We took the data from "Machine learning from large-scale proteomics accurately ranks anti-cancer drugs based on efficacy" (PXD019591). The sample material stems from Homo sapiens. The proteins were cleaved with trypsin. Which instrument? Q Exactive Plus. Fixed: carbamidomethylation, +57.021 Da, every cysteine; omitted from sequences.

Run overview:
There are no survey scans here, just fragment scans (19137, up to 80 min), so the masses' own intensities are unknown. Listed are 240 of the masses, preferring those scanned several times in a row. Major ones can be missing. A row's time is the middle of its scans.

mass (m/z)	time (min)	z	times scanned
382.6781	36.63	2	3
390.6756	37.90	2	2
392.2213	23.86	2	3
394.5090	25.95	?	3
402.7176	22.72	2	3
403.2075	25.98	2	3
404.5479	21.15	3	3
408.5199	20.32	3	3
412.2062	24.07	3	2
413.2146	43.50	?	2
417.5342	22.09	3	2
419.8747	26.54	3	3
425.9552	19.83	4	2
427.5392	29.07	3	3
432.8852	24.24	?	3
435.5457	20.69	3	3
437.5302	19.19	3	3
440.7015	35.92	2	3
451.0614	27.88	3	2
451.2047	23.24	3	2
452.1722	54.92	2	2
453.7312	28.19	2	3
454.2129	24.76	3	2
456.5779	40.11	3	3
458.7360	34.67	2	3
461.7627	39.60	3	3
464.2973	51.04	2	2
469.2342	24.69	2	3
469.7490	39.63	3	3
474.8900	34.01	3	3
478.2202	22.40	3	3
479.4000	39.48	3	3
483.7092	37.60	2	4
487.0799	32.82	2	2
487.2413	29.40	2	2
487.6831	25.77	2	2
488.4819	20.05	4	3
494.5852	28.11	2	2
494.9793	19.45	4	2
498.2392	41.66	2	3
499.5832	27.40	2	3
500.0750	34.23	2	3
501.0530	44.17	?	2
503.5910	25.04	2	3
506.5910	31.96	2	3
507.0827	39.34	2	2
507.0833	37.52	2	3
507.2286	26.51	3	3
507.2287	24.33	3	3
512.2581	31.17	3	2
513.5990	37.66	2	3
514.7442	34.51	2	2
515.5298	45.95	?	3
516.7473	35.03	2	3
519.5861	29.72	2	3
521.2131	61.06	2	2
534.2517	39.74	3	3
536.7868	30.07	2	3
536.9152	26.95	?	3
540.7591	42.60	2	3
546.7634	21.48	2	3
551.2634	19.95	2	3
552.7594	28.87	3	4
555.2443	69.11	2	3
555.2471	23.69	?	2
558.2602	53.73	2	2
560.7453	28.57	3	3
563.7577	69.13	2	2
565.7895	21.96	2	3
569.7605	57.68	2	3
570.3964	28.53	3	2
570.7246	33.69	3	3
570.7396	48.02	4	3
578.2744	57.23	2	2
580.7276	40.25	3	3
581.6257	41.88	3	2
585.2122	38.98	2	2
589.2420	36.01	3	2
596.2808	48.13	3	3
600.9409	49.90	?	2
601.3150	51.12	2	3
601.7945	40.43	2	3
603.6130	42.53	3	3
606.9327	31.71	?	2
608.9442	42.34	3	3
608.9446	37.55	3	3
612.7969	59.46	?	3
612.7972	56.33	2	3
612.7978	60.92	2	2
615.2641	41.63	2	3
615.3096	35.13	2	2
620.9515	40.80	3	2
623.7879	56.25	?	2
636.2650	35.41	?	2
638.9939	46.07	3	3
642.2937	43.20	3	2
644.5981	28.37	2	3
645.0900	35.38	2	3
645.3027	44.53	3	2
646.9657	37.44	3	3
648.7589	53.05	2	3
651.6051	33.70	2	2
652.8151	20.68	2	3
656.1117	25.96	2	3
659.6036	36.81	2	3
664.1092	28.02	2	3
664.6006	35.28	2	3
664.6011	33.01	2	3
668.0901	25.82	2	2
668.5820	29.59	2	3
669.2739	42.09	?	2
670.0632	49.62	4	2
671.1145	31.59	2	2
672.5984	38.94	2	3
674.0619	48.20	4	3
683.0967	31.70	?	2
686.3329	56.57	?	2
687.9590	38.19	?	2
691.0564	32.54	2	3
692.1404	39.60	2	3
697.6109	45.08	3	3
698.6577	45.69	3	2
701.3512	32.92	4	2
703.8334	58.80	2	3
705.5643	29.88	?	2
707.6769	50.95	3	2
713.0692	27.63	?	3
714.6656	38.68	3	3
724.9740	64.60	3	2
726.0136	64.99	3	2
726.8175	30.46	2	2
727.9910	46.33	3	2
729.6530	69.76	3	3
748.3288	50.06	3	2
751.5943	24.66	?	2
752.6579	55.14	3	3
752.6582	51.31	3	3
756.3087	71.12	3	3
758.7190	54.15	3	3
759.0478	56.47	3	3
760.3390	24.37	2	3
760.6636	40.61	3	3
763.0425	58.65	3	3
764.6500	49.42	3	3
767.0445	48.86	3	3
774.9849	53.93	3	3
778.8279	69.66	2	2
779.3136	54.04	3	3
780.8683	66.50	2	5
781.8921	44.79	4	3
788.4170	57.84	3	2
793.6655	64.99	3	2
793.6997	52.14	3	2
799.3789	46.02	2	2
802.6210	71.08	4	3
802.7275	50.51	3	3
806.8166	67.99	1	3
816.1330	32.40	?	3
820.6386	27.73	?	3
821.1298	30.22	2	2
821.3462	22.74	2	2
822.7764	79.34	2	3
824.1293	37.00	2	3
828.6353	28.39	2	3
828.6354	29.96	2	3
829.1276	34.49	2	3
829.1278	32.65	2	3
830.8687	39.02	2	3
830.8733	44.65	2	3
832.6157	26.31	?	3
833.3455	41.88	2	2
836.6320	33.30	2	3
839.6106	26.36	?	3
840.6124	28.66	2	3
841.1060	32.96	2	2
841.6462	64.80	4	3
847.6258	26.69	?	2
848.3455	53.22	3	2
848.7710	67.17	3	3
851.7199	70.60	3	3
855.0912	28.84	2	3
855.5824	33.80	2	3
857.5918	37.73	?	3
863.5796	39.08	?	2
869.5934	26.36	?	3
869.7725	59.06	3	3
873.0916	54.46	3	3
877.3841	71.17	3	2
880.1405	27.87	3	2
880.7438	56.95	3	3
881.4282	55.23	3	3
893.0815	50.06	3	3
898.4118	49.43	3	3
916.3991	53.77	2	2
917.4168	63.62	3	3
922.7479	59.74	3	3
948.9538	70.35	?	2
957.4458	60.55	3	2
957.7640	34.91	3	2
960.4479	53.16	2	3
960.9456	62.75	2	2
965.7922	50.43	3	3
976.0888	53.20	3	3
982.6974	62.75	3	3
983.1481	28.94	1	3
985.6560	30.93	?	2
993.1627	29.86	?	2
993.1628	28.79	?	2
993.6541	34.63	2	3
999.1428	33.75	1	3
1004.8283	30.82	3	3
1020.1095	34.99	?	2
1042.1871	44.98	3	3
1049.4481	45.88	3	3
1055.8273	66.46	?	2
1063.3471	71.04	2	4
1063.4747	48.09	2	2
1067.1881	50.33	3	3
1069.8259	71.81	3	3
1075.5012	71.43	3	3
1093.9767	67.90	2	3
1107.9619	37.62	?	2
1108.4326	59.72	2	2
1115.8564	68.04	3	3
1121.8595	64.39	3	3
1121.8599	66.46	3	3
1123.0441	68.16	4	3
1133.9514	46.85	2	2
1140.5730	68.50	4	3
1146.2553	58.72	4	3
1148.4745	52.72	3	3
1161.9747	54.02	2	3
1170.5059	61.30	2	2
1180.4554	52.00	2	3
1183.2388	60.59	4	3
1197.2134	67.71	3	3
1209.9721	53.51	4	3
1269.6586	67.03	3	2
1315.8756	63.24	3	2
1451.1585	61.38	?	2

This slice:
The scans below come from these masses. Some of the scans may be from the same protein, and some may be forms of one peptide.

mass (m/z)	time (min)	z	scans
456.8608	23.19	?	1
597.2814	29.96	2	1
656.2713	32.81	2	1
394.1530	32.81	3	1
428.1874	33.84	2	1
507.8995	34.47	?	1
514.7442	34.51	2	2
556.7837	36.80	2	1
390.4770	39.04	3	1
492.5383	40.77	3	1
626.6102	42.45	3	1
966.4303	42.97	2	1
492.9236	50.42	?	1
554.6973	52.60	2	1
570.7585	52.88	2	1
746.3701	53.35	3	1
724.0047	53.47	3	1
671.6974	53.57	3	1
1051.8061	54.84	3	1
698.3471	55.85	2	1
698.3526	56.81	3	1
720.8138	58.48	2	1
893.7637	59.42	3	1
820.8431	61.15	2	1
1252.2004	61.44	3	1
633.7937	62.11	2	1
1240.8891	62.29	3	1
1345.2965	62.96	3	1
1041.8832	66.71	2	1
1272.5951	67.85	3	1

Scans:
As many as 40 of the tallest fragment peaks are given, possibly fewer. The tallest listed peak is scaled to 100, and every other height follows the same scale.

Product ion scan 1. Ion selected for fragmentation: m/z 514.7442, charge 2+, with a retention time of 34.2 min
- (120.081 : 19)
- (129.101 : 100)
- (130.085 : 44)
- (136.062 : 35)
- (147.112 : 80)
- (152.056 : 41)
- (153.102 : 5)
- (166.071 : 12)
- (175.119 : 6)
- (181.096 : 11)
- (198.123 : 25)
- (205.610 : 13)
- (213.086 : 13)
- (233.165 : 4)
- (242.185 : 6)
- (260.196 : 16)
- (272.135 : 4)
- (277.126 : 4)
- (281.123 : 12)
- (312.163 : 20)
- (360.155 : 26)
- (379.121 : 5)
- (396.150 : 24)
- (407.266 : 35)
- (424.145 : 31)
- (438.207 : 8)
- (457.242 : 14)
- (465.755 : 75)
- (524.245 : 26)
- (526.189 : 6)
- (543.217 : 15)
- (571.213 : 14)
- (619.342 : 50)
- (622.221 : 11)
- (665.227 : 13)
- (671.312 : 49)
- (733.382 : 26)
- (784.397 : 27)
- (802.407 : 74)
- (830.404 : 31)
Best hit: KS(ph)NPDFLK (confidence 99%)
From: Myosin phosphatase Rho-interacting protein (MPRIP, Q6WCQ1)
Assignments:
F immonium	120.08
y1-H2O	129.10
y1-NH3	130.09
y1	147.11
b2-H3PO4	198.12
internal PD	213.09
y2-H2O	242.19
y2	260.20
b3-H3PO4	312.16
internal PDF	360.16
y3	407.27
p-H3PO4++	465.76
b5-H3PO4	524.25
y5	619.34
b5	622.22
b6-H3PO4	671.31
y6	733.38
b7-H3PO4	784.40
y7-H3PO4	802.41

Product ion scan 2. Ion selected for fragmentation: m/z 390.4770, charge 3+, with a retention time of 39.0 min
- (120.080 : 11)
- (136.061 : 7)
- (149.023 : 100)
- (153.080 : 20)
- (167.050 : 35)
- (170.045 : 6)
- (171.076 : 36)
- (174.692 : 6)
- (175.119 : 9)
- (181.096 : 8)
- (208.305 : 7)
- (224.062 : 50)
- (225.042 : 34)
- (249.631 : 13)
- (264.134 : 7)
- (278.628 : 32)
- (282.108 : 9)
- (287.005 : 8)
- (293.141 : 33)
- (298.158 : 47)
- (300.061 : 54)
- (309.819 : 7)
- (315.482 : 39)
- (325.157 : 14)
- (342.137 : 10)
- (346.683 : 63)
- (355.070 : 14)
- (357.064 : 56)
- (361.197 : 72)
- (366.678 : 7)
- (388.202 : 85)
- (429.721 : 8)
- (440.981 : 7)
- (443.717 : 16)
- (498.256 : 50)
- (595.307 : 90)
Best hit: S(ph)ET(ph)PPHWR (confidence 99%)
From: Peptidyl-prolyl cis-trans isomerase G (PPIG, Q13427)
Assignments:
y1	175.12
y3++	249.63
y4++	298.16
y5++	346.68
y2	361.20
y6-H3PO4++	388.20
y3	498.26
y4	595.31

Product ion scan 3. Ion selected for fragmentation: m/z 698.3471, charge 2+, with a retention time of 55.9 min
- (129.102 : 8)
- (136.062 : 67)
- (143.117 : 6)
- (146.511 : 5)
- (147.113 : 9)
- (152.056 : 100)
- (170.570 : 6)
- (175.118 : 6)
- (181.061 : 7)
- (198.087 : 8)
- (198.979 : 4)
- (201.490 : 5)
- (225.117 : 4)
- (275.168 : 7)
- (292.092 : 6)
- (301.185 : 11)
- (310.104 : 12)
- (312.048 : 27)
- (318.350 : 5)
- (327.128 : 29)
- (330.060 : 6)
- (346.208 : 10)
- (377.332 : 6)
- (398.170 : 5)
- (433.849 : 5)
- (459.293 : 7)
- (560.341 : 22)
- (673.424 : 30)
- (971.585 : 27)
Best hit: S(ph)QEANLLTLAQK (confidence 99%)
From: Mitotic deacetylase-associated SANT domain protein (MIDEAS, Q6PJG2)
Assignments:
y1-H2O	129.10
y1	147.11
b2-H3PO4	198.09
y2	275.17
b3-H3PO4	327.13
y3	346.21
b4-H3PO4	398.17
y4	459.29
y5	560.34
y6	673.42
y9	971.59

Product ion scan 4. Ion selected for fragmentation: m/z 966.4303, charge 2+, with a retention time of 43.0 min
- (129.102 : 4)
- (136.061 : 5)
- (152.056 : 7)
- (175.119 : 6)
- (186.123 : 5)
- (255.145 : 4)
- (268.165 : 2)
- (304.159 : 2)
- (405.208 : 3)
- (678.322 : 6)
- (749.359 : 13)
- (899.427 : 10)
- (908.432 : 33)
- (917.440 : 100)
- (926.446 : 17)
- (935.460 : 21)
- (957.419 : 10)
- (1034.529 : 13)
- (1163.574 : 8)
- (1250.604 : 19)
Best hit: KGS(ph)SGNASEVSVACLTER (confidence 55%) / KGSS(ph)GNASEVSVACLTER (confidence 40%)
From: Cytospin-A (SPECC1L, Q69YQ0)
Assignments (top candidate):
y1	175.12
b2	186.12
b3-H3PO4	255.15
y2	304.16
y3	405.21
y5	678.32
y6	749.36
b10-H3PO4	899.43
p-H3PO4++	917.44
y8	935.46
p-H2O++	957.42
y9	1034.53
y10	1163.57
y11	1250.60

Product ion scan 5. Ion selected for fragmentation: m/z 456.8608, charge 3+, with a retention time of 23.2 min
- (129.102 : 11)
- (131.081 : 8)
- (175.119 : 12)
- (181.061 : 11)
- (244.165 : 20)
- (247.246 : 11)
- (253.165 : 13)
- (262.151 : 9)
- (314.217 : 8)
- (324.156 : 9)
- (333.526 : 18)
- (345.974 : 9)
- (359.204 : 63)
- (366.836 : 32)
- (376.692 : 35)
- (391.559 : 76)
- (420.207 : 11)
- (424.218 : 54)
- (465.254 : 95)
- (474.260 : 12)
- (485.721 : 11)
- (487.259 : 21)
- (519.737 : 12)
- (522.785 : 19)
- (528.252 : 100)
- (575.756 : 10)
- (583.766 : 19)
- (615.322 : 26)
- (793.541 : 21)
Best hit: SQS(ph)FSHQQPSR (confidence 90%) / SQSFS(ph)HQQPSR (confidence 5%)
From: Trafficking protein particle complex subunit 14 (TRAPPC14, Q8WVR3)
Assignments (top candidate):
y1	175.12
y2	262.15
y3	359.20
y6++	376.69
y7++	420.21
y4	487.26
y9-H3PO4++	528.25
y5	615.32

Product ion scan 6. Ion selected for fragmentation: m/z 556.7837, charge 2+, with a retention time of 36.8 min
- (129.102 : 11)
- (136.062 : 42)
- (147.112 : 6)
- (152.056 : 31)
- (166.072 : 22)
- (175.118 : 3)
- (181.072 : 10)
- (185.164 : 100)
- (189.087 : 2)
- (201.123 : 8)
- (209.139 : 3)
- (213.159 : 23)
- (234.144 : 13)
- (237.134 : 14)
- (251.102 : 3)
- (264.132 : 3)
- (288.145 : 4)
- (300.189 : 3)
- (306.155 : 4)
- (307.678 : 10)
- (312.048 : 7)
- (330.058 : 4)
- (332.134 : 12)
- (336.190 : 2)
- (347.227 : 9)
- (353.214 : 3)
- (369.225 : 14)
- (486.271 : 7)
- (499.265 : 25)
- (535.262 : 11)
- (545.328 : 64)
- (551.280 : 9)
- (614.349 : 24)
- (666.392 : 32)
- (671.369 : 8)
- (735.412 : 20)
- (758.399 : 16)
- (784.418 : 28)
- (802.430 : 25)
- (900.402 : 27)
Best hit: VLSTS(ph)PTISK (confidence 98%)
From: IQ domain-containing protein E (IQCE, Q6IPM2)
Assignments:
y1-H2O	129.10
y1	147.11
a2	185.16
internal ST	189.09
internal LS	201.12
b2	213.16
y2	234.14
b3	300.19
y6-H3PO4++	307.68
y3	347.23
y5	545.33
y6-H3PO4	614.35
y8-H3PO4	802.43
y8	900.40

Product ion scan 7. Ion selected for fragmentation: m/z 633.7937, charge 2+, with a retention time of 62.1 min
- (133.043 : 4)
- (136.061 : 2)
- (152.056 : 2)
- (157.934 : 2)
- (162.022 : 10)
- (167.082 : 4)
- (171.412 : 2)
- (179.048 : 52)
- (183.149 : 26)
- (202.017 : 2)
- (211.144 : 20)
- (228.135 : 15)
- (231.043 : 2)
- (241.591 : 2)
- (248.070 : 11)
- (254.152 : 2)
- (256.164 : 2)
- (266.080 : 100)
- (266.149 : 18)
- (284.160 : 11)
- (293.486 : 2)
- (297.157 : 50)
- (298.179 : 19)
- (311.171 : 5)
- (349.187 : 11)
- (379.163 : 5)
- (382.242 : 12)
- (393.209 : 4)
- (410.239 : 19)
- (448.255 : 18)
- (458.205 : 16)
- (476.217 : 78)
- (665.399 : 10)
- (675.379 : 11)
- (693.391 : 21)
Best hit: VQS(ph)LPSVPLSC (confidence 90%) / VQSLPS(ph)VPLSC (confidence 5%)
From: Patatin-like phospholipase domain-containing protein 2 (PNPLA2, Q96AD5)
Assignments (top candidate):
C(cam) immonium	133.04
y1	179.05
internal LP-CO	183.15
internal LP	211.14
b2	228.14
y2-H2O	248.07
y2	266.08
internal PSV-H2O	266.15
internal PSV	284.16
b3-H3PO4	297.16
y3	379.16
b4-H3PO4	410.24
y4-H2O	458.21
y4	476.22
b7-H3PO4	693.39

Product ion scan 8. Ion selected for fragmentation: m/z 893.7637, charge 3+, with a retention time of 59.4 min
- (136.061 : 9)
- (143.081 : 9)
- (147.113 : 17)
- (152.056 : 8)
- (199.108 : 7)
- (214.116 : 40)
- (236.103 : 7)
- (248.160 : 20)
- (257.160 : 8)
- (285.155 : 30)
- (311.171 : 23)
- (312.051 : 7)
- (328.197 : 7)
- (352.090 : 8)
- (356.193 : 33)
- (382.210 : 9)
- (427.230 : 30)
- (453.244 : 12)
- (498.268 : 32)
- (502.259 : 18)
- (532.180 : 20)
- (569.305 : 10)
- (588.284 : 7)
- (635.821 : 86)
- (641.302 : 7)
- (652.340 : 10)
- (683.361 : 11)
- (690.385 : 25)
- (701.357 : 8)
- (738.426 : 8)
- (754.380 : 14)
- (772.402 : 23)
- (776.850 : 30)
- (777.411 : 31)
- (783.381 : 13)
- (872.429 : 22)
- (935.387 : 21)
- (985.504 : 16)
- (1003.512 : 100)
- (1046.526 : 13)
Best hit: AAAAAAAATMALAAPSS(ph)PTPESPTMLTK (confidence 55%) / AAAAAAAATMALAAPSSPT(ph)PESPTMLTK (confidence 30%) / AAAAAAAATMALAAPS(ph)SPTPESPTMLTK (confidence 15%)
From: Inner centromere protein (INCENP, Q9NQS7)
Assignments (top candidate):
b2	143.08
y1	147.11
internal PT	199.11
b3	214.12
y2	248.16
a4	257.16
b4	285.16
a5	328.20
internal PSS(ph)	352.09
b5	356.19
b6	427.23
b7	498.27
y9++	502.26
b8	569.31
y12-H3PO4++	635.82
b9-H2O	652.34
y6	690.39
y14++	776.85
y7	777.41
b10-H2O	783.38
b11	872.43
b12	985.50
y9	1003.51

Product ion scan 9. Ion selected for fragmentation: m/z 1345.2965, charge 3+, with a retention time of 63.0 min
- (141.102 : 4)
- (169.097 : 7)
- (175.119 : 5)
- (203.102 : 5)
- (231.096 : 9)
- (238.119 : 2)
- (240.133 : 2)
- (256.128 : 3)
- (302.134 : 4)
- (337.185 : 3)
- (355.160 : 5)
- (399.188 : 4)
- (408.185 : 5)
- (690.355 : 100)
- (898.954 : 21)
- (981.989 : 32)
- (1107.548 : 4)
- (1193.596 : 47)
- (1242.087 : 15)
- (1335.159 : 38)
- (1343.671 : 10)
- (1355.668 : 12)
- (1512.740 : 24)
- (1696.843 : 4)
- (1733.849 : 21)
Best hit: TEAPAPASSTPQEPWPGPTAPS(ph)PTSRPPWAVDPAFAER (confidence 90%)
From: PDZ and LIM domain protein 7 (PDLIM7, Q9NR12)
Assignments:
internal AP-CO	141.10
internal AP	169.10
y1	175.12
a2	203.10
b2	231.10
internal PAS-H2O	238.12
internal APA	240.13
internal PAS	256.13
b3	302.13
internal APAP	337.19
internal PQE	355.16
b4	399.19
y6	690.36
y16++	898.95
y18-H3PO4++	981.99
y23-H3PO4++	1193.60
y25-H3PO4++	1335.16
y12	1355.67
y33-H3PO4++	1733.85

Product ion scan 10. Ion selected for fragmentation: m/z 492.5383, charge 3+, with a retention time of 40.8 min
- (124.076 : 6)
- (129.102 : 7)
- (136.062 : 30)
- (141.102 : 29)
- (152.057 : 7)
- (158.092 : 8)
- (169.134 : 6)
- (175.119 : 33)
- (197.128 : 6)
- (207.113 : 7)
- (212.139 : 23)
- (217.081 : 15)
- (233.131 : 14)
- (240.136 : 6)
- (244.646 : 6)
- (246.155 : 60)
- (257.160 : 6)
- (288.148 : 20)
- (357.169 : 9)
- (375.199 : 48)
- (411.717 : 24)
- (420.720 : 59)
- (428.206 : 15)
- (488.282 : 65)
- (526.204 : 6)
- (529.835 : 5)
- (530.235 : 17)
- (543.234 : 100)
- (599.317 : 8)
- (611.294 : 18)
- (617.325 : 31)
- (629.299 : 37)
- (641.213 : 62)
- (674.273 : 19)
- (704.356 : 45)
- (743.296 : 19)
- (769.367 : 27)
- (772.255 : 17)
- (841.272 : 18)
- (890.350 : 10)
Best hit: RMS(ph)ADMSEIEAR (confidence 99%)
From: Mitogen-activated protein kinase kinase kinase 7 (MAP3K7, O43318)
Assignments:
b2-NH3++	136.06
y1-NH3	158.09
y1	175.12
internal SE	217.08
y4++	244.65
y2	246.16
b2	288.15
b3-H3PO4	357.17
y3	375.20
b4-H3PO4	428.21
y4	488.28
b5-H3PO4	543.23
y5-H2O	599.32
y5	617.33
b5	641.21
b6-H3PO4	674.27
y6	704.36
b6	772.26
b7-H2O	841.27
b8-H3PO4	890.35

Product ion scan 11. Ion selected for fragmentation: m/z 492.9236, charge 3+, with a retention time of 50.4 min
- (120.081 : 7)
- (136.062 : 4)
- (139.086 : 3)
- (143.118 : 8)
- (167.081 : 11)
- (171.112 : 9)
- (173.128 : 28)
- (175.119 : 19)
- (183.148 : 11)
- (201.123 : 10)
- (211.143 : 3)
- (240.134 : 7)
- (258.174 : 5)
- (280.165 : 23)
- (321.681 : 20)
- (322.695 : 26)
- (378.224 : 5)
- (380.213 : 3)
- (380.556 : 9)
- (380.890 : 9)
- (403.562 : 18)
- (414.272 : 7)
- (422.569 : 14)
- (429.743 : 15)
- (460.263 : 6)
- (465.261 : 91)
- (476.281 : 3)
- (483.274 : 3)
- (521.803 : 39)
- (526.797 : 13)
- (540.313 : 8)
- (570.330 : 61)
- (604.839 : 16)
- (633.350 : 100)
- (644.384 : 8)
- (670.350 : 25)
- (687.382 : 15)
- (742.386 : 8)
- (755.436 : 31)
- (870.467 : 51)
Best hit: LGS(ph)PLAVDEALRR (confidence 99%)
From: [F-actin]-monooxygenase MICAL3 (MICAL3, Q7RTP6)
Assignments:
a2	143.12
b2	171.11
y1	175.12
internal PL-CO	183.15
internal PL	211.14
b3-H3PO4	240.13
y4++	258.17
y5++	322.70
y10+++	380.56
y10+++ M+1	380.89
y7++	429.74
p-H3PO4+++	460.26
y8++	465.26
y9++	521.80
y10++	570.33
y11-H3PO4++	604.84
y12-H3PO4++	633.35
y5	644.38
y6-NH3	742.39

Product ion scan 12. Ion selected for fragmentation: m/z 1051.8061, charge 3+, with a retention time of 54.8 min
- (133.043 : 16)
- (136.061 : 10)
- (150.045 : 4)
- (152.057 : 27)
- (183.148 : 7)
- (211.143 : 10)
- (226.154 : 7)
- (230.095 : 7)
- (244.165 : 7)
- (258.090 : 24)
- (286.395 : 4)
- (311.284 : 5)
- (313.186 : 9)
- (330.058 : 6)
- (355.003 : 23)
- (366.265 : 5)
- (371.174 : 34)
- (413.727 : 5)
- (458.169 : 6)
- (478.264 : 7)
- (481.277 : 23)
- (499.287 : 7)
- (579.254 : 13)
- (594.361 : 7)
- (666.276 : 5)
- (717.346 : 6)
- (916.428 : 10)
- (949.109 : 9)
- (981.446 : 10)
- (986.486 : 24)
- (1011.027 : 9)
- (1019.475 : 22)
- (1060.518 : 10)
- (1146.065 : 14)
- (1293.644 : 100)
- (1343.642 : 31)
Best hit: LPCPAEGEAELELRVS(ph)EDEEKLPAS(ph)PK (confidence 90%)
From: [F-actin]-monooxygenase MICAL3 (MICAL3, Q7RTP6)
Assignments:
C(cam) immonium	133.04
a2	183.15
b2	211.14
y2-H2O	226.15
y2	244.17
y3-H3PO4	313.19
b3	371.17
internal CPAE	458.17
y5-H3PO4	481.28
y5	579.25
y6-H3PO4	594.36
b16++	916.43
y9-H2O	1060.52

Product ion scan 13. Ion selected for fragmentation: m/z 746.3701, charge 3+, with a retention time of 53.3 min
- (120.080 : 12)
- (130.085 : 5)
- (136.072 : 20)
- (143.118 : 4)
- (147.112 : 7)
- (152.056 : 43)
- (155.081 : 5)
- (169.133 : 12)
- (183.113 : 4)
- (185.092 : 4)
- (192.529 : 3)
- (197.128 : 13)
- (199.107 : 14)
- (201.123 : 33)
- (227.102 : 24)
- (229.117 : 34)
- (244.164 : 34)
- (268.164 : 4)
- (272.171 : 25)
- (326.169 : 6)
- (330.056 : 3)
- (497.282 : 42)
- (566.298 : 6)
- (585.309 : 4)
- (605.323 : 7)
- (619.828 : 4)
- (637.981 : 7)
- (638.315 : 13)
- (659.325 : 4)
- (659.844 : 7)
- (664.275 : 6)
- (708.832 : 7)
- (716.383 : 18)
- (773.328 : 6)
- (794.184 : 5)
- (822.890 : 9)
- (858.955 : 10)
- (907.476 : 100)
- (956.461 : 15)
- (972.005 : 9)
Best hit: VPEPGLDLSLSPRPDS(ph)PQPR (confidence 90%)
From: Protein phosphatase 1 regulatory subunit 35 (PPP1R35, Q8TAP8)
Assignments:
internal PG	155.08
a2	169.13
internal LS-H2O	183.11
internal SP	185.09
b2	197.13
internal PE-CO	199.11
internal LS	201.12
internal PE	227.10
internal LD	229.12
internal PGL	268.16
y2	272.17
b3	326.17
y4	497.28
y5-H3PO4	566.30
y17+++	637.98
y17+++ M+1	638.32
y12-H3PO4++	659.84
y5	664.28
y12++	708.83
y13-H3PO4++	716.38
y14++	822.89
y16-H3PO4++	858.96
y17-H3PO4++	907.48
y17++	956.46
y18-H3PO4++	972.01

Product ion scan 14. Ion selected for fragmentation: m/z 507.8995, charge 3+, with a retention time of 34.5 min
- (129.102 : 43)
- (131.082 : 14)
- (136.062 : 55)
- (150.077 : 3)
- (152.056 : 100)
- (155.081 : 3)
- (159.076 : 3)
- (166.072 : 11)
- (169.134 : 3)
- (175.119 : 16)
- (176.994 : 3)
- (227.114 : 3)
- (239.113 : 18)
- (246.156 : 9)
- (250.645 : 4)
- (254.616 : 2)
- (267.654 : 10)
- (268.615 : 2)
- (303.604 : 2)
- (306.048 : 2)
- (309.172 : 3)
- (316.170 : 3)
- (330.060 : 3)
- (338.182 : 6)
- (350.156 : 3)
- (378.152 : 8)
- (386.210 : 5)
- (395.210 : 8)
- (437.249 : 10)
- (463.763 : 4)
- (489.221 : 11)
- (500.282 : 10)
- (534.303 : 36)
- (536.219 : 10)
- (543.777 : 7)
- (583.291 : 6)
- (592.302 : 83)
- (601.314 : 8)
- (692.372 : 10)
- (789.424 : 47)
Best hit: SAS(ph)NGHVPGTPVYR (confidence 90%) / S(ph)ASNGHVPGTPVYR (confidence 10%)
From: IQ domain-containing protein E (IQCE, Q6IPM2)
Assignments (top candidate):
a2	131.08
b2	159.08
y1	175.12
y4++	267.65
b6-H3PO4++	268.62
y5-H2O++	309.17
y2	338.18
y7-H2O++	386.21
y3	437.25
y4	534.30
b6-H3PO4	536.22
y6	692.37
y7	789.42

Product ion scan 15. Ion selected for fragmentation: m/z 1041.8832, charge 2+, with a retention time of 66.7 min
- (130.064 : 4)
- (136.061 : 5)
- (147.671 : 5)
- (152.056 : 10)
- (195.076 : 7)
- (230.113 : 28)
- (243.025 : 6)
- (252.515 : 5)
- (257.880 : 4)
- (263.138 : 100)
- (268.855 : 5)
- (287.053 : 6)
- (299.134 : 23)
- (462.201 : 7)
Best hit: TQS(ph)YPTDWSDDESNNPF (confidence 60%) / TQSYPTDWSDDES(ph)NNPF (confidence 10%) / TQSYPTDWS(ph)DDESNNPF (confidence 10%)
From: Protein kinase C and casein kinase substrate in neurons protein 2 (PACSIN2, Q9UNF0)
Assignments (top candidate):
b2	230.11
y2	263.14
b3-H3PO4	299.13
b4-H3PO4	462.20

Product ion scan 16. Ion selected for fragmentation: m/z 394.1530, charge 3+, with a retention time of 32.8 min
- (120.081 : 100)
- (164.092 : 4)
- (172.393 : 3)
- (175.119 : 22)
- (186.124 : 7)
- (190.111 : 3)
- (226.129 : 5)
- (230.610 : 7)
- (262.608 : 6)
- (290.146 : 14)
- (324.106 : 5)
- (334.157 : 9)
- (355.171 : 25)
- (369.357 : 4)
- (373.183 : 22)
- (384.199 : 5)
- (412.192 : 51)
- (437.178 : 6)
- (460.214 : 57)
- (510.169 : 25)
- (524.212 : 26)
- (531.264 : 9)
Best hit: RS(ph)EGFSM(ox)DR (confidence 99%)
From: Hepatoma-derived growth factor-related protein 2 (HDGFL2, Q7Z4V5)
Assignments:
F immonium	120.08
y1	175.12
b2-H3PO4	226.13
y4-CH4SO++	230.61
y4++	262.61
y2	290.15
b2	324.11
b3-H3PO4	355.17
y3-CH4SO	373.18
b4-H3PO4	412.19
y3	437.18
y4-CH4SO	460.21
b4	510.17
y4	524.21

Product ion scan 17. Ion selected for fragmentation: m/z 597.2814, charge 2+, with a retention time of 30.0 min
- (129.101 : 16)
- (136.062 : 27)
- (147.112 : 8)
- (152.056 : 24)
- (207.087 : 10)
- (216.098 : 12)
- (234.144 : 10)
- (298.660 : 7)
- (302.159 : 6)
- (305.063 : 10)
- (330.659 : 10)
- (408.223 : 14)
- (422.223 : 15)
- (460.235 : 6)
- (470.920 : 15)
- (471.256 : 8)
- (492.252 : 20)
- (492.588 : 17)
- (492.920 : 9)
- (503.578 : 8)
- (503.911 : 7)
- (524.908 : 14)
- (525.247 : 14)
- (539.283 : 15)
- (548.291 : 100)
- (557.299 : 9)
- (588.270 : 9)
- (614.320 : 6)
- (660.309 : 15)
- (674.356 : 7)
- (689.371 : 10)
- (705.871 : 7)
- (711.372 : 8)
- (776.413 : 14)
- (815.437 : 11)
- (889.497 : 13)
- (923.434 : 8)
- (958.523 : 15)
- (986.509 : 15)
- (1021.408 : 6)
Best hit: HS(ph)ISGPISTSK (confidence 99%)
From: Cytospin-A (SPECC1L, Q69YQ0)
Assignments:
y1-H2O	129.10
y1	147.11
b2-H3PO4	207.09
y2	234.14
b2	305.06
y4	422.22
p-H3PO4++	548.29
p-H2O++	588.27
b7-H3PO4	674.36
y8	776.41
y9	889.50
y10-H3PO4	958.52

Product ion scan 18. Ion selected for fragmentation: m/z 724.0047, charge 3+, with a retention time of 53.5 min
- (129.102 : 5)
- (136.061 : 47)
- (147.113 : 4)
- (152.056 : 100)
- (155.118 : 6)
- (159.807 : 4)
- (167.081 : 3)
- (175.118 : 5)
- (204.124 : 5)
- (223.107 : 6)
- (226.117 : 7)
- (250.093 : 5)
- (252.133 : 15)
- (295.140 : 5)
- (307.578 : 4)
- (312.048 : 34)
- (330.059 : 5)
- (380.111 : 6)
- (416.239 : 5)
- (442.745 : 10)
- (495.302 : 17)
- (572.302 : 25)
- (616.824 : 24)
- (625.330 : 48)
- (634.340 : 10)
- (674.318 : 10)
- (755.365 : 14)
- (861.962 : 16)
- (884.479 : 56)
Best hit: S(ph)LS(ph)PQLLQQMPSKPEGAAK (confidence 60%)
From: SH3 and multiple ankyrin repeat domains protein 2 (SHANK2, Q9UPX8), if the peptide is right
Assignments:
y1-H2O	129.10
y1	147.11
y9++	442.75
y6	572.30
y16++	861.96
y9	884.48

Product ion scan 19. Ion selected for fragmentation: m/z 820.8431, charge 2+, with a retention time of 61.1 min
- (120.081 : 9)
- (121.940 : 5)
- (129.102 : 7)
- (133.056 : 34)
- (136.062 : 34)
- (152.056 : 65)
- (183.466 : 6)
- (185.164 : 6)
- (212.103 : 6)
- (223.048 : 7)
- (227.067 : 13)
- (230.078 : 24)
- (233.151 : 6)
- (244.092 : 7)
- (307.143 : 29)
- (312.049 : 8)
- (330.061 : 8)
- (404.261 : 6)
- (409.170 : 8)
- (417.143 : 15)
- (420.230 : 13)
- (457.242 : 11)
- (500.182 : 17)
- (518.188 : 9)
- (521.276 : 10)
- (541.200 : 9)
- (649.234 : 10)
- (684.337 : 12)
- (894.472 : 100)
Best hit: SMS(ph)ETMPLYTLCK (confidence 45%) / S(ph)MSETMPLYTLCK (confidence 30%) / SMSET(ph)MPLYTLCK (confidence 25%)
From: RNA polymerase II subunit A C-terminal domain phosphatase (CTDP1, Q9Y5B0)
Assignments (top candidate):
y1-H2O	129.10
y2	307.14
b4-H3PO4	417.14
y3	420.23
b5-H3PO4	518.19
y4	521.28
b6-H3PO4	649.23
y5	684.34
y7	894.47

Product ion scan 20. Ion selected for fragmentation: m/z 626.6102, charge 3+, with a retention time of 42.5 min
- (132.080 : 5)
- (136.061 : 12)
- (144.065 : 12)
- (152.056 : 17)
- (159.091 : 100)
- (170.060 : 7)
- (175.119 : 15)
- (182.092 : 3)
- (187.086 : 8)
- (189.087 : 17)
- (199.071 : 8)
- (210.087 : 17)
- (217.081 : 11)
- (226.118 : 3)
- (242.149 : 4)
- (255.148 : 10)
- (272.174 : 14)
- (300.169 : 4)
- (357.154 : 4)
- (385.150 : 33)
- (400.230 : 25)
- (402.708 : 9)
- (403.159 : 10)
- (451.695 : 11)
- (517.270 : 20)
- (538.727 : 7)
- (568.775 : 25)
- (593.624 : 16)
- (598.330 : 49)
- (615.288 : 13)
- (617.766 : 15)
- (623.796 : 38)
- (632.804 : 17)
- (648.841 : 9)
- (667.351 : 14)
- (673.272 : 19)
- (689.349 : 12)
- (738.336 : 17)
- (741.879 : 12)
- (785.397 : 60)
Best hit: DTWLQSASSHS(ph)PTPQR (confidence 98%)
From: Dynamin-2 (DNM2, P50570)
Assignments:
W immonium	159.09
y1	175.12
a2	189.09
b2-H2O	199.07
b2	217.08
internal PQ	226.12
internal LQ	242.15
internal WL-CO	272.17
internal WL	300.17
b3-H2O	385.15
y3	400.23
y7-H3PO4++	402.71
b3	403.16
y7++	451.70
y9++	538.73
y11-H3PO4++	568.78
y5	598.33
y11++	617.77
y12-H3PO4++	632.80
y6-H3PO4	667.35
y12-NH3++	673.27
y13-H3PO4++	689.35
y13++	738.34

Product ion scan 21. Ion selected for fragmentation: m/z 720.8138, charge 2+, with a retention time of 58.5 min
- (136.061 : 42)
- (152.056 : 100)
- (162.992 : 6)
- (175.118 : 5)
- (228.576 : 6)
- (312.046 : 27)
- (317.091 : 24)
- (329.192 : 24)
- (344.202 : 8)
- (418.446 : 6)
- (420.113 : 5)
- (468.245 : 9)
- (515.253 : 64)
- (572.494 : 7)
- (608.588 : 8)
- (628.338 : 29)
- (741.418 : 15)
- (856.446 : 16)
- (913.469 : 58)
Best hit: CS(ph)SLGDLLGEGPR (confidence 60%) / CSS(ph)LGDLLGEGPR (confidence 35%)
From: Pleckstrin homology domain-containing family O member 2 (PLEKHO2, Q8TD55)
Assignments (top candidate):
y1	175.12
b3-H3PO4	317.09
y3	329.19
y5	515.25
y6	628.34
y7	741.42
y8	856.45
y9	913.47

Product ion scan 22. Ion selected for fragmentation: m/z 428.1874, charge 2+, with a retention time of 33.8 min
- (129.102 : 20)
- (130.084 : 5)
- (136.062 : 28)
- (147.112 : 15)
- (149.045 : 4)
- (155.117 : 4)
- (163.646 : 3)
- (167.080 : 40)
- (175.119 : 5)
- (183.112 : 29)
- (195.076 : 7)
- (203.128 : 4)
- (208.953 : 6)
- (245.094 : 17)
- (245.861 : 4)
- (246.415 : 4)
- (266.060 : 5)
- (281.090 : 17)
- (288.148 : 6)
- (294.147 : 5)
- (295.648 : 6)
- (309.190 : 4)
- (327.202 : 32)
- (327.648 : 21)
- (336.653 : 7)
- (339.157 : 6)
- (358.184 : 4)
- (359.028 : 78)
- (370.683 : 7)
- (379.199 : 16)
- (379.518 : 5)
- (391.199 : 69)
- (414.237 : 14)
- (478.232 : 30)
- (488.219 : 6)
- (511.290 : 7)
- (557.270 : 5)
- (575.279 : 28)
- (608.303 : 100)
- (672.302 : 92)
Best hit: LS(ph)PSPM(ox)K (confidence 99%)
From: Cytospin-A (SPECC1L, Q69YQ0)
Assignments:
y1-H2O	129.10
y1-NH3	130.08
y1	147.11
b2-H3PO4	183.11
b2	281.09
y5++	288.15
y2	294.15
y3-CH4SO	327.20
p-H3PO4++	379.20
y3	391.20
y4	478.23
y5-H2O	557.27
y5	575.28

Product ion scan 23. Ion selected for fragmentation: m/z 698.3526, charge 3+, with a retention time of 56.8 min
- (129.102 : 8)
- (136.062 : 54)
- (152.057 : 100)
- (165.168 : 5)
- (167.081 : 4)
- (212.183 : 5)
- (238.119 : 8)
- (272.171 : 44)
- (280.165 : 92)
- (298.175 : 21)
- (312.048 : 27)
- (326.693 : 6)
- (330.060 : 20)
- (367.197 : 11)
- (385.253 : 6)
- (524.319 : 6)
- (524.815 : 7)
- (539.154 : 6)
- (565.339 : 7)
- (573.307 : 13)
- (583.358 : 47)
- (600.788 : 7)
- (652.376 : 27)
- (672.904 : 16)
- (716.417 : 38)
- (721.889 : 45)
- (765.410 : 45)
Best hit: VSS(ph)PLSPLSPGIKS(ph)PTIPR (confidence 70%) / VS(ph)SPLSPLSPGIKS(ph)PTIPR (confidence 20%)
From: CTTNBP2 N-terminal-like protein (CTTNBP2NL, Q9P2B4)
Assignments (top candidate):
y2	272.17
internal PLS-H2O	280.17
internal PLS	298.18
y6-H3PO4++	326.69
y3	385.25
y10-H3PO4++	524.32
y5-H2O	565.34
y10++	573.31
y5	583.36
y6-H3PO4	652.38
y13-H3PO4++	672.90
y14-H3PO4++	716.42
y13++	721.89
y14++	765.41

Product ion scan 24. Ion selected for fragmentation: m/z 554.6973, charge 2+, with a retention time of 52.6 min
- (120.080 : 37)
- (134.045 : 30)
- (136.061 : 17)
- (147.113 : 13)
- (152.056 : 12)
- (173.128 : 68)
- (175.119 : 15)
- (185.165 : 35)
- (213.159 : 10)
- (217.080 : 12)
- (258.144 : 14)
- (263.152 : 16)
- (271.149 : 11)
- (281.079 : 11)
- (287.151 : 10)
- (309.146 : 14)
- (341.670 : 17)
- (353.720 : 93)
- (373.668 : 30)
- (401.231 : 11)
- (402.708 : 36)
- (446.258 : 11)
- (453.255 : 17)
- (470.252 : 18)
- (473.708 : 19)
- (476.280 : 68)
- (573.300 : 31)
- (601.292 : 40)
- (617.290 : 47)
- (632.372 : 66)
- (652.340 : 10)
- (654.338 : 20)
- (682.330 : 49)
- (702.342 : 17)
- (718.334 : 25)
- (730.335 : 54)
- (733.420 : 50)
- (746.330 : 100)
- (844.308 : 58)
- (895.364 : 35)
Best hit: RLMS(ph)M(ox)EMD (confidence 98%)
From: Prostaglandin F2 receptor negative regulator (PTGFRN, Q9P2B2)
Assignments:
y1	134.05
b5-H3PO4++	309.15
b6-H3PO4++	373.67
b3	401.23
b4-H3PO4	470.25
b5-H3PO4	617.29
b6-H3PO4	746.33
b6	844.31

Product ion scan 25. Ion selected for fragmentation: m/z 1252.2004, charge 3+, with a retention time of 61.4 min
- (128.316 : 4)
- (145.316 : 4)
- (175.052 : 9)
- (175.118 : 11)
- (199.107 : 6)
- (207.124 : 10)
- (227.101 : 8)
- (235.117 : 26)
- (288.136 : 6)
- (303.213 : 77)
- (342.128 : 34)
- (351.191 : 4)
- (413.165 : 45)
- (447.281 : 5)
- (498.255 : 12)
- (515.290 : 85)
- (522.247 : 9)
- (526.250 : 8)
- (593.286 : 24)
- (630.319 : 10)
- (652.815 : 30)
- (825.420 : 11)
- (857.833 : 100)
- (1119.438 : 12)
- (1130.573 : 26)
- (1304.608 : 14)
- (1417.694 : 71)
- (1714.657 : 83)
Best hit: not identified

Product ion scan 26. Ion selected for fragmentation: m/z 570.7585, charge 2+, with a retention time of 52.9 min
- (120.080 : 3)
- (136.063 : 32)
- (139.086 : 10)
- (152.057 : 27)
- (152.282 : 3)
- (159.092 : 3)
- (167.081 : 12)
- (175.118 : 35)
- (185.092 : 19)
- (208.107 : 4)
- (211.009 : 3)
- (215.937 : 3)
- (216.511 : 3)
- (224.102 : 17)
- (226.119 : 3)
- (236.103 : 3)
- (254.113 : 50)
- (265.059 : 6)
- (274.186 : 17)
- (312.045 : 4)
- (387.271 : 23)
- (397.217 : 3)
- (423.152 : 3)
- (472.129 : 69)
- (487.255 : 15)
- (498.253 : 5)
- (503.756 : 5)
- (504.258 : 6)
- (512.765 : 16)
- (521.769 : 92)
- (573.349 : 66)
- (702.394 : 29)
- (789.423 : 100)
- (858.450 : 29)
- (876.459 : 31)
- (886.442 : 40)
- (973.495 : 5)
Best hit: S(ph)PSSEWLVR (confidence 99%)
From: G patch domain-containing protein 2-like (GPATCH2L, Q9NWQ4)
Assignments:
W immonium	159.09
b2-H3PO4	167.08
y1	175.12
internal PS	185.09
b3-H3PO4	254.11
b2	265.06
y2	274.19
y3	387.27
y8++	487.26
p-H3PO4++	521.77
y4	573.35
y5	702.39
y6	789.42
y7-H2O	858.45
y7	876.46
y8	973.50

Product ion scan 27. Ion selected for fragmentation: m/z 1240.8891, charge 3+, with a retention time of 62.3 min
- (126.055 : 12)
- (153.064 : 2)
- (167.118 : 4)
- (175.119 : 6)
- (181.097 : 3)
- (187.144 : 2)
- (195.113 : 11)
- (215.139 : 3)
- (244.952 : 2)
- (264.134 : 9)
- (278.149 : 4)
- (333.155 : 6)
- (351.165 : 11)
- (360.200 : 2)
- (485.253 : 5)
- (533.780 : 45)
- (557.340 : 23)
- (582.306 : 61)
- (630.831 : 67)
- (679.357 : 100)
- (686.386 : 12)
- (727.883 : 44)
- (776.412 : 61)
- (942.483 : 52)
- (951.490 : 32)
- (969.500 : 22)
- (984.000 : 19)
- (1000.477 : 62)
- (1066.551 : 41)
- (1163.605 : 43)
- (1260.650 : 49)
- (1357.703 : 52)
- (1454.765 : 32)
Best hit: TLGS(ph)QSFNTSDSAMLTPPSS(ph)PPPPPPPGEEPATLR (confidence 20%) / TLGSQS(ph)FNTSDSAMLTPPSS(ph)PPPPPPPGEEPATLR (confidence 15%) / TLGSQSFNTSDSAMLT(ph)PPSS(ph)PPPPPPPGEEPATLR (confidence 10%) / TLGS(ph)QSFNTSDSAMLTPPS(ph)SPPPPPPPGEEPATLR (confidence 5%)
From: [F-actin]-monooxygenase MICAL3 (MICAL3, Q7RTP6), if the peptide is right
Assignments (top candidate):
internal PP-CO	167.12
y1	175.12
a2	187.14
internal PP	195.11
b2	215.14
y9++	485.25
y10++	533.78
y5	557.34
y11++	582.31
y12++	630.83
y13++	679.36
y6	686.39
y14++	727.88
y15++	776.41
y9-H2O	951.49
y9	969.50
y19++	1000.48
y10	1066.55
y11	1163.61
y12	1260.65
y13	1357.70
y14	1454.77

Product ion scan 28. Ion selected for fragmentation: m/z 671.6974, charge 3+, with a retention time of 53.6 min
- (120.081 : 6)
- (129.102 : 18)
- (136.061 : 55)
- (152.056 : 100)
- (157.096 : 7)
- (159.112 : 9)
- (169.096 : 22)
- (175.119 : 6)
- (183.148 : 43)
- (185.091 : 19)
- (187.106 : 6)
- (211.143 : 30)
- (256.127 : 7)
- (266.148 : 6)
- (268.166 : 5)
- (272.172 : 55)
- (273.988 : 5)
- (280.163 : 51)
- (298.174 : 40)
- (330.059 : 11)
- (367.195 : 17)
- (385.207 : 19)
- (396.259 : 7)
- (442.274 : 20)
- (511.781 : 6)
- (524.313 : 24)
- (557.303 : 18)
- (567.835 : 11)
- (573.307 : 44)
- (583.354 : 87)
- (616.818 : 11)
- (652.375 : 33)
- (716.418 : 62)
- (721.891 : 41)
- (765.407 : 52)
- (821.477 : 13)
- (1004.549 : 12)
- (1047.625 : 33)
Best hit: VSSPLSPLSPGIKS(ph)PTIPR (confidence 99%)
From: CTTNBP2 N-terminal-like protein (CTTNBP2NL, Q9P2B4)
Assignments:
internal SP-CO	157.10
a2	159.11
b2-H2O	169.10
y1	175.12
internal PL-CO	183.15
internal SP	185.09
b2	187.11
internal PL	211.14
b3-H2O	256.13
internal PGI	268.17
y2	272.17
internal SPL-H2O	280.16
internal SPL	298.17
internal SSPL	385.21
internal PGIK	396.26
y10-H3PO4++	524.31
y11-H3PO4++	567.84
y10++	573.31
y5	583.35
y11++	616.82
y6-H3PO4	652.38
y14-H3PO4++	716.42
y13++	721.89
y14++	765.41
y16-H3PO4++	821.48
b11-H2O	1004.55
y10-H3PO4	1047.63

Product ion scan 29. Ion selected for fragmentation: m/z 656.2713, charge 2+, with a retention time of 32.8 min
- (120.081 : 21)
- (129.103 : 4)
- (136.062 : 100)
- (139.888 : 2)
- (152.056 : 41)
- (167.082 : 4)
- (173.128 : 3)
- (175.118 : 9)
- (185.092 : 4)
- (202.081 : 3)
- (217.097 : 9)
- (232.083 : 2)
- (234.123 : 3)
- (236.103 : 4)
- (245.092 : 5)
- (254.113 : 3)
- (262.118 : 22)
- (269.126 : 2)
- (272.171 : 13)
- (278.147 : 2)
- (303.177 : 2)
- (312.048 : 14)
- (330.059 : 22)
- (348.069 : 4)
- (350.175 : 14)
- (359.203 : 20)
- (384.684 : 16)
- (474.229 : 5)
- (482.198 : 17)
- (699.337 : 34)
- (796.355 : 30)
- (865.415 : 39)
Best hit: FNSPS(ph)PQDSPR (confidence 99%)
From: Nuclear factor 1 C-type (NFIC, P08651)
Assignments:
F immonium	120.08
internal SP-H2O	167.08
y1	175.12
internal SP	185.09
internal NS	202.08
a2	234.12
b2-NH3	245.09
b2	262.12
y2	272.17
y6++	350.18
y3	359.20
y7-H3PO4++	384.68
y4	474.23
y8++	482.20
y6	699.34
y8-H3PO4	865.42

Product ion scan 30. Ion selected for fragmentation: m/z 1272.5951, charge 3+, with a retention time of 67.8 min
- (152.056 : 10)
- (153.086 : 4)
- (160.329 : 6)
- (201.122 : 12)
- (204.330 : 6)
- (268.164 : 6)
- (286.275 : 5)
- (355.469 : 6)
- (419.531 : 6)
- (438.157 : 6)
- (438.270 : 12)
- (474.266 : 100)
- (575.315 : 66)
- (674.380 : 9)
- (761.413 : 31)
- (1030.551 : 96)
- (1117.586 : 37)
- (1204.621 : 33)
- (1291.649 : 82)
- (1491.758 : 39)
Best hit: DISAQEGAS(ph)PASLMAMGTTSPQLSLSSSPTASVTPTTR (confidence 30%) / DISAQEGASPASLMAMGTTS(ph)PQLSLSSSPTASVTPTTR (confidence 15%) / DIS(ph)AQEGASPASLMAMGTTSPQLSLSSSPTASVTPTTR (confidence 5%)
From: Cytospin-A (SPECC1L, Q69YQ0), if the peptide is right
Assignments (top candidate):
a2	201.12
y4	474.27
y5	575.32
y6	674.38
y7	761.41
y10	1030.55
y11	1117.59
y12	1204.62
y13	1291.65
y15	1491.76

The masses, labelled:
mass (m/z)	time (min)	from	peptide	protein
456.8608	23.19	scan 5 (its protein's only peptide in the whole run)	SQS(ph)FSHQQPSR (site uncertain)	TRAPPC14 (rests on one peptide)
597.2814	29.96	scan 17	HS(ph)ISGPISTSK	SPECC1L
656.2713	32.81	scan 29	FNSPS(ph)PQDSPR	NFIC
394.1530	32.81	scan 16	RS(ph)EGFSM(ox)DR	HDGFL2
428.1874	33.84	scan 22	LS(ph)PSPM(ox)K	SPECC1L
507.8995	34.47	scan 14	SAS(ph)NGHVPGTPVYR (site uncertain)	IQCE
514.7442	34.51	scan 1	KS(ph)NPDFLK	MPRIP
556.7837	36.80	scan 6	VLSTS(ph)PTISK	IQCE
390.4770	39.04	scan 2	S(ph)ET(ph)PPHWR	PPIG
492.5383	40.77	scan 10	RMS(ph)ADMSEIEAR	MAP3K7
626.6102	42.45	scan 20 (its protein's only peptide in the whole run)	DTWLQSASSHS(ph)PTPQR	DNM2 (rests on one peptide)
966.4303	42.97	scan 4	KGS(ph)SGNASEVSVACLTER (site uncertain)	SPECC1L
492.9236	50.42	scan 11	LGS(ph)PLAVDEALRR	MICAL3
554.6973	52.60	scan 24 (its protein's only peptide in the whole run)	RLMS(ph)M(ox)EMD	PTGFRN (rests on one peptide)
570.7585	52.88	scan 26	S(ph)PSSEWLVR	GPATCH2L
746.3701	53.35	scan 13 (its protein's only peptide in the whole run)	VPEPGLDLSLSPRPDS(ph)PQPR	PPP1R35 (rests on one peptide)
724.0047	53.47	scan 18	S(ph)LS(ph)PQLLQQMPSKPEGAAK (uncertain)	SHANK2, if the peptide is right
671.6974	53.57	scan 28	VSSPLSPLSPGIKS(ph)PTIPR	CTTNBP2NL
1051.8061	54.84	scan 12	LPCPAEGEAELELRVS(ph)EDEEKLPAS(ph)PK	MICAL3
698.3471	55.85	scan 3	S(ph)QEANLLTLAQK	MIDEAS
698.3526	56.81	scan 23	VSS(ph)PLSPLSPGIKS(ph)PTIPR (site uncertain)	CTTNBP2NL
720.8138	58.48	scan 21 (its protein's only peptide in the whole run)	CS(ph)SLGDLLGEGPR (site uncertain)	PLEKHO2 (rests on one peptide)
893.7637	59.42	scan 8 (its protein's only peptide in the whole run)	AAAAAAAATMALAAPSS(ph)PTPESPTMLTK (site uncertain)	INCENP (rests on one peptide)
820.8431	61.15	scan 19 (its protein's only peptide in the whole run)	SMS(ph)ETMPLYTLCK (site uncertain)	CTDP1 (rests on one peptide)
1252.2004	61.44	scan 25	unlabelled	-
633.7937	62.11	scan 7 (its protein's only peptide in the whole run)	VQS(ph)LPSVPLSC (site uncertain)	PNPLA2 (rests on one peptide)
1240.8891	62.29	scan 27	TLGS(ph)QSFNTSDSAMLTPPSS(ph)PPPPPPPGEEPATLR (only a guess)	MICAL3, if the peptide is right
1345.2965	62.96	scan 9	TEAPAPASSTPQEPWPGPTAPS(ph)PTSRPPWAVDPAFAER	PDLIM7
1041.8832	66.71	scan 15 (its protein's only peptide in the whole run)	TQS(ph)YPTDWSDDESNNPF (site uncertain)	PACSIN2 (rests on one peptide)
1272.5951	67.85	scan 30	DISAQEGAS(ph)PASLMAMGTTSPQLSLSSSPTASVTPTTR (only a guess)	SPECC1L, if the peptide is right

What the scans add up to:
- Scans 4, 17 and 22: 3 peptides of Cytospin-A (SPECC1L, Q69YQ0). These scans cover residues 382-399, 867-873 and 886-896 of its 1117 residues. Scan 30 may belong here too.
- Scans 6 and 14: 2 peptides of IQ domain-containing protein E (IQCE, Q6IPM2). These scans cover residues 128-141 and 318-327 of its 695 residues.
- Scans 11 and 12: 2 peptides of [F-actin]-monooxygenase MICAL3 (MICAL3, Q7RTP6). These scans cover residues 1119-1145 and 1308-1320 of its 2002 residues. Scan 27 may belong here too.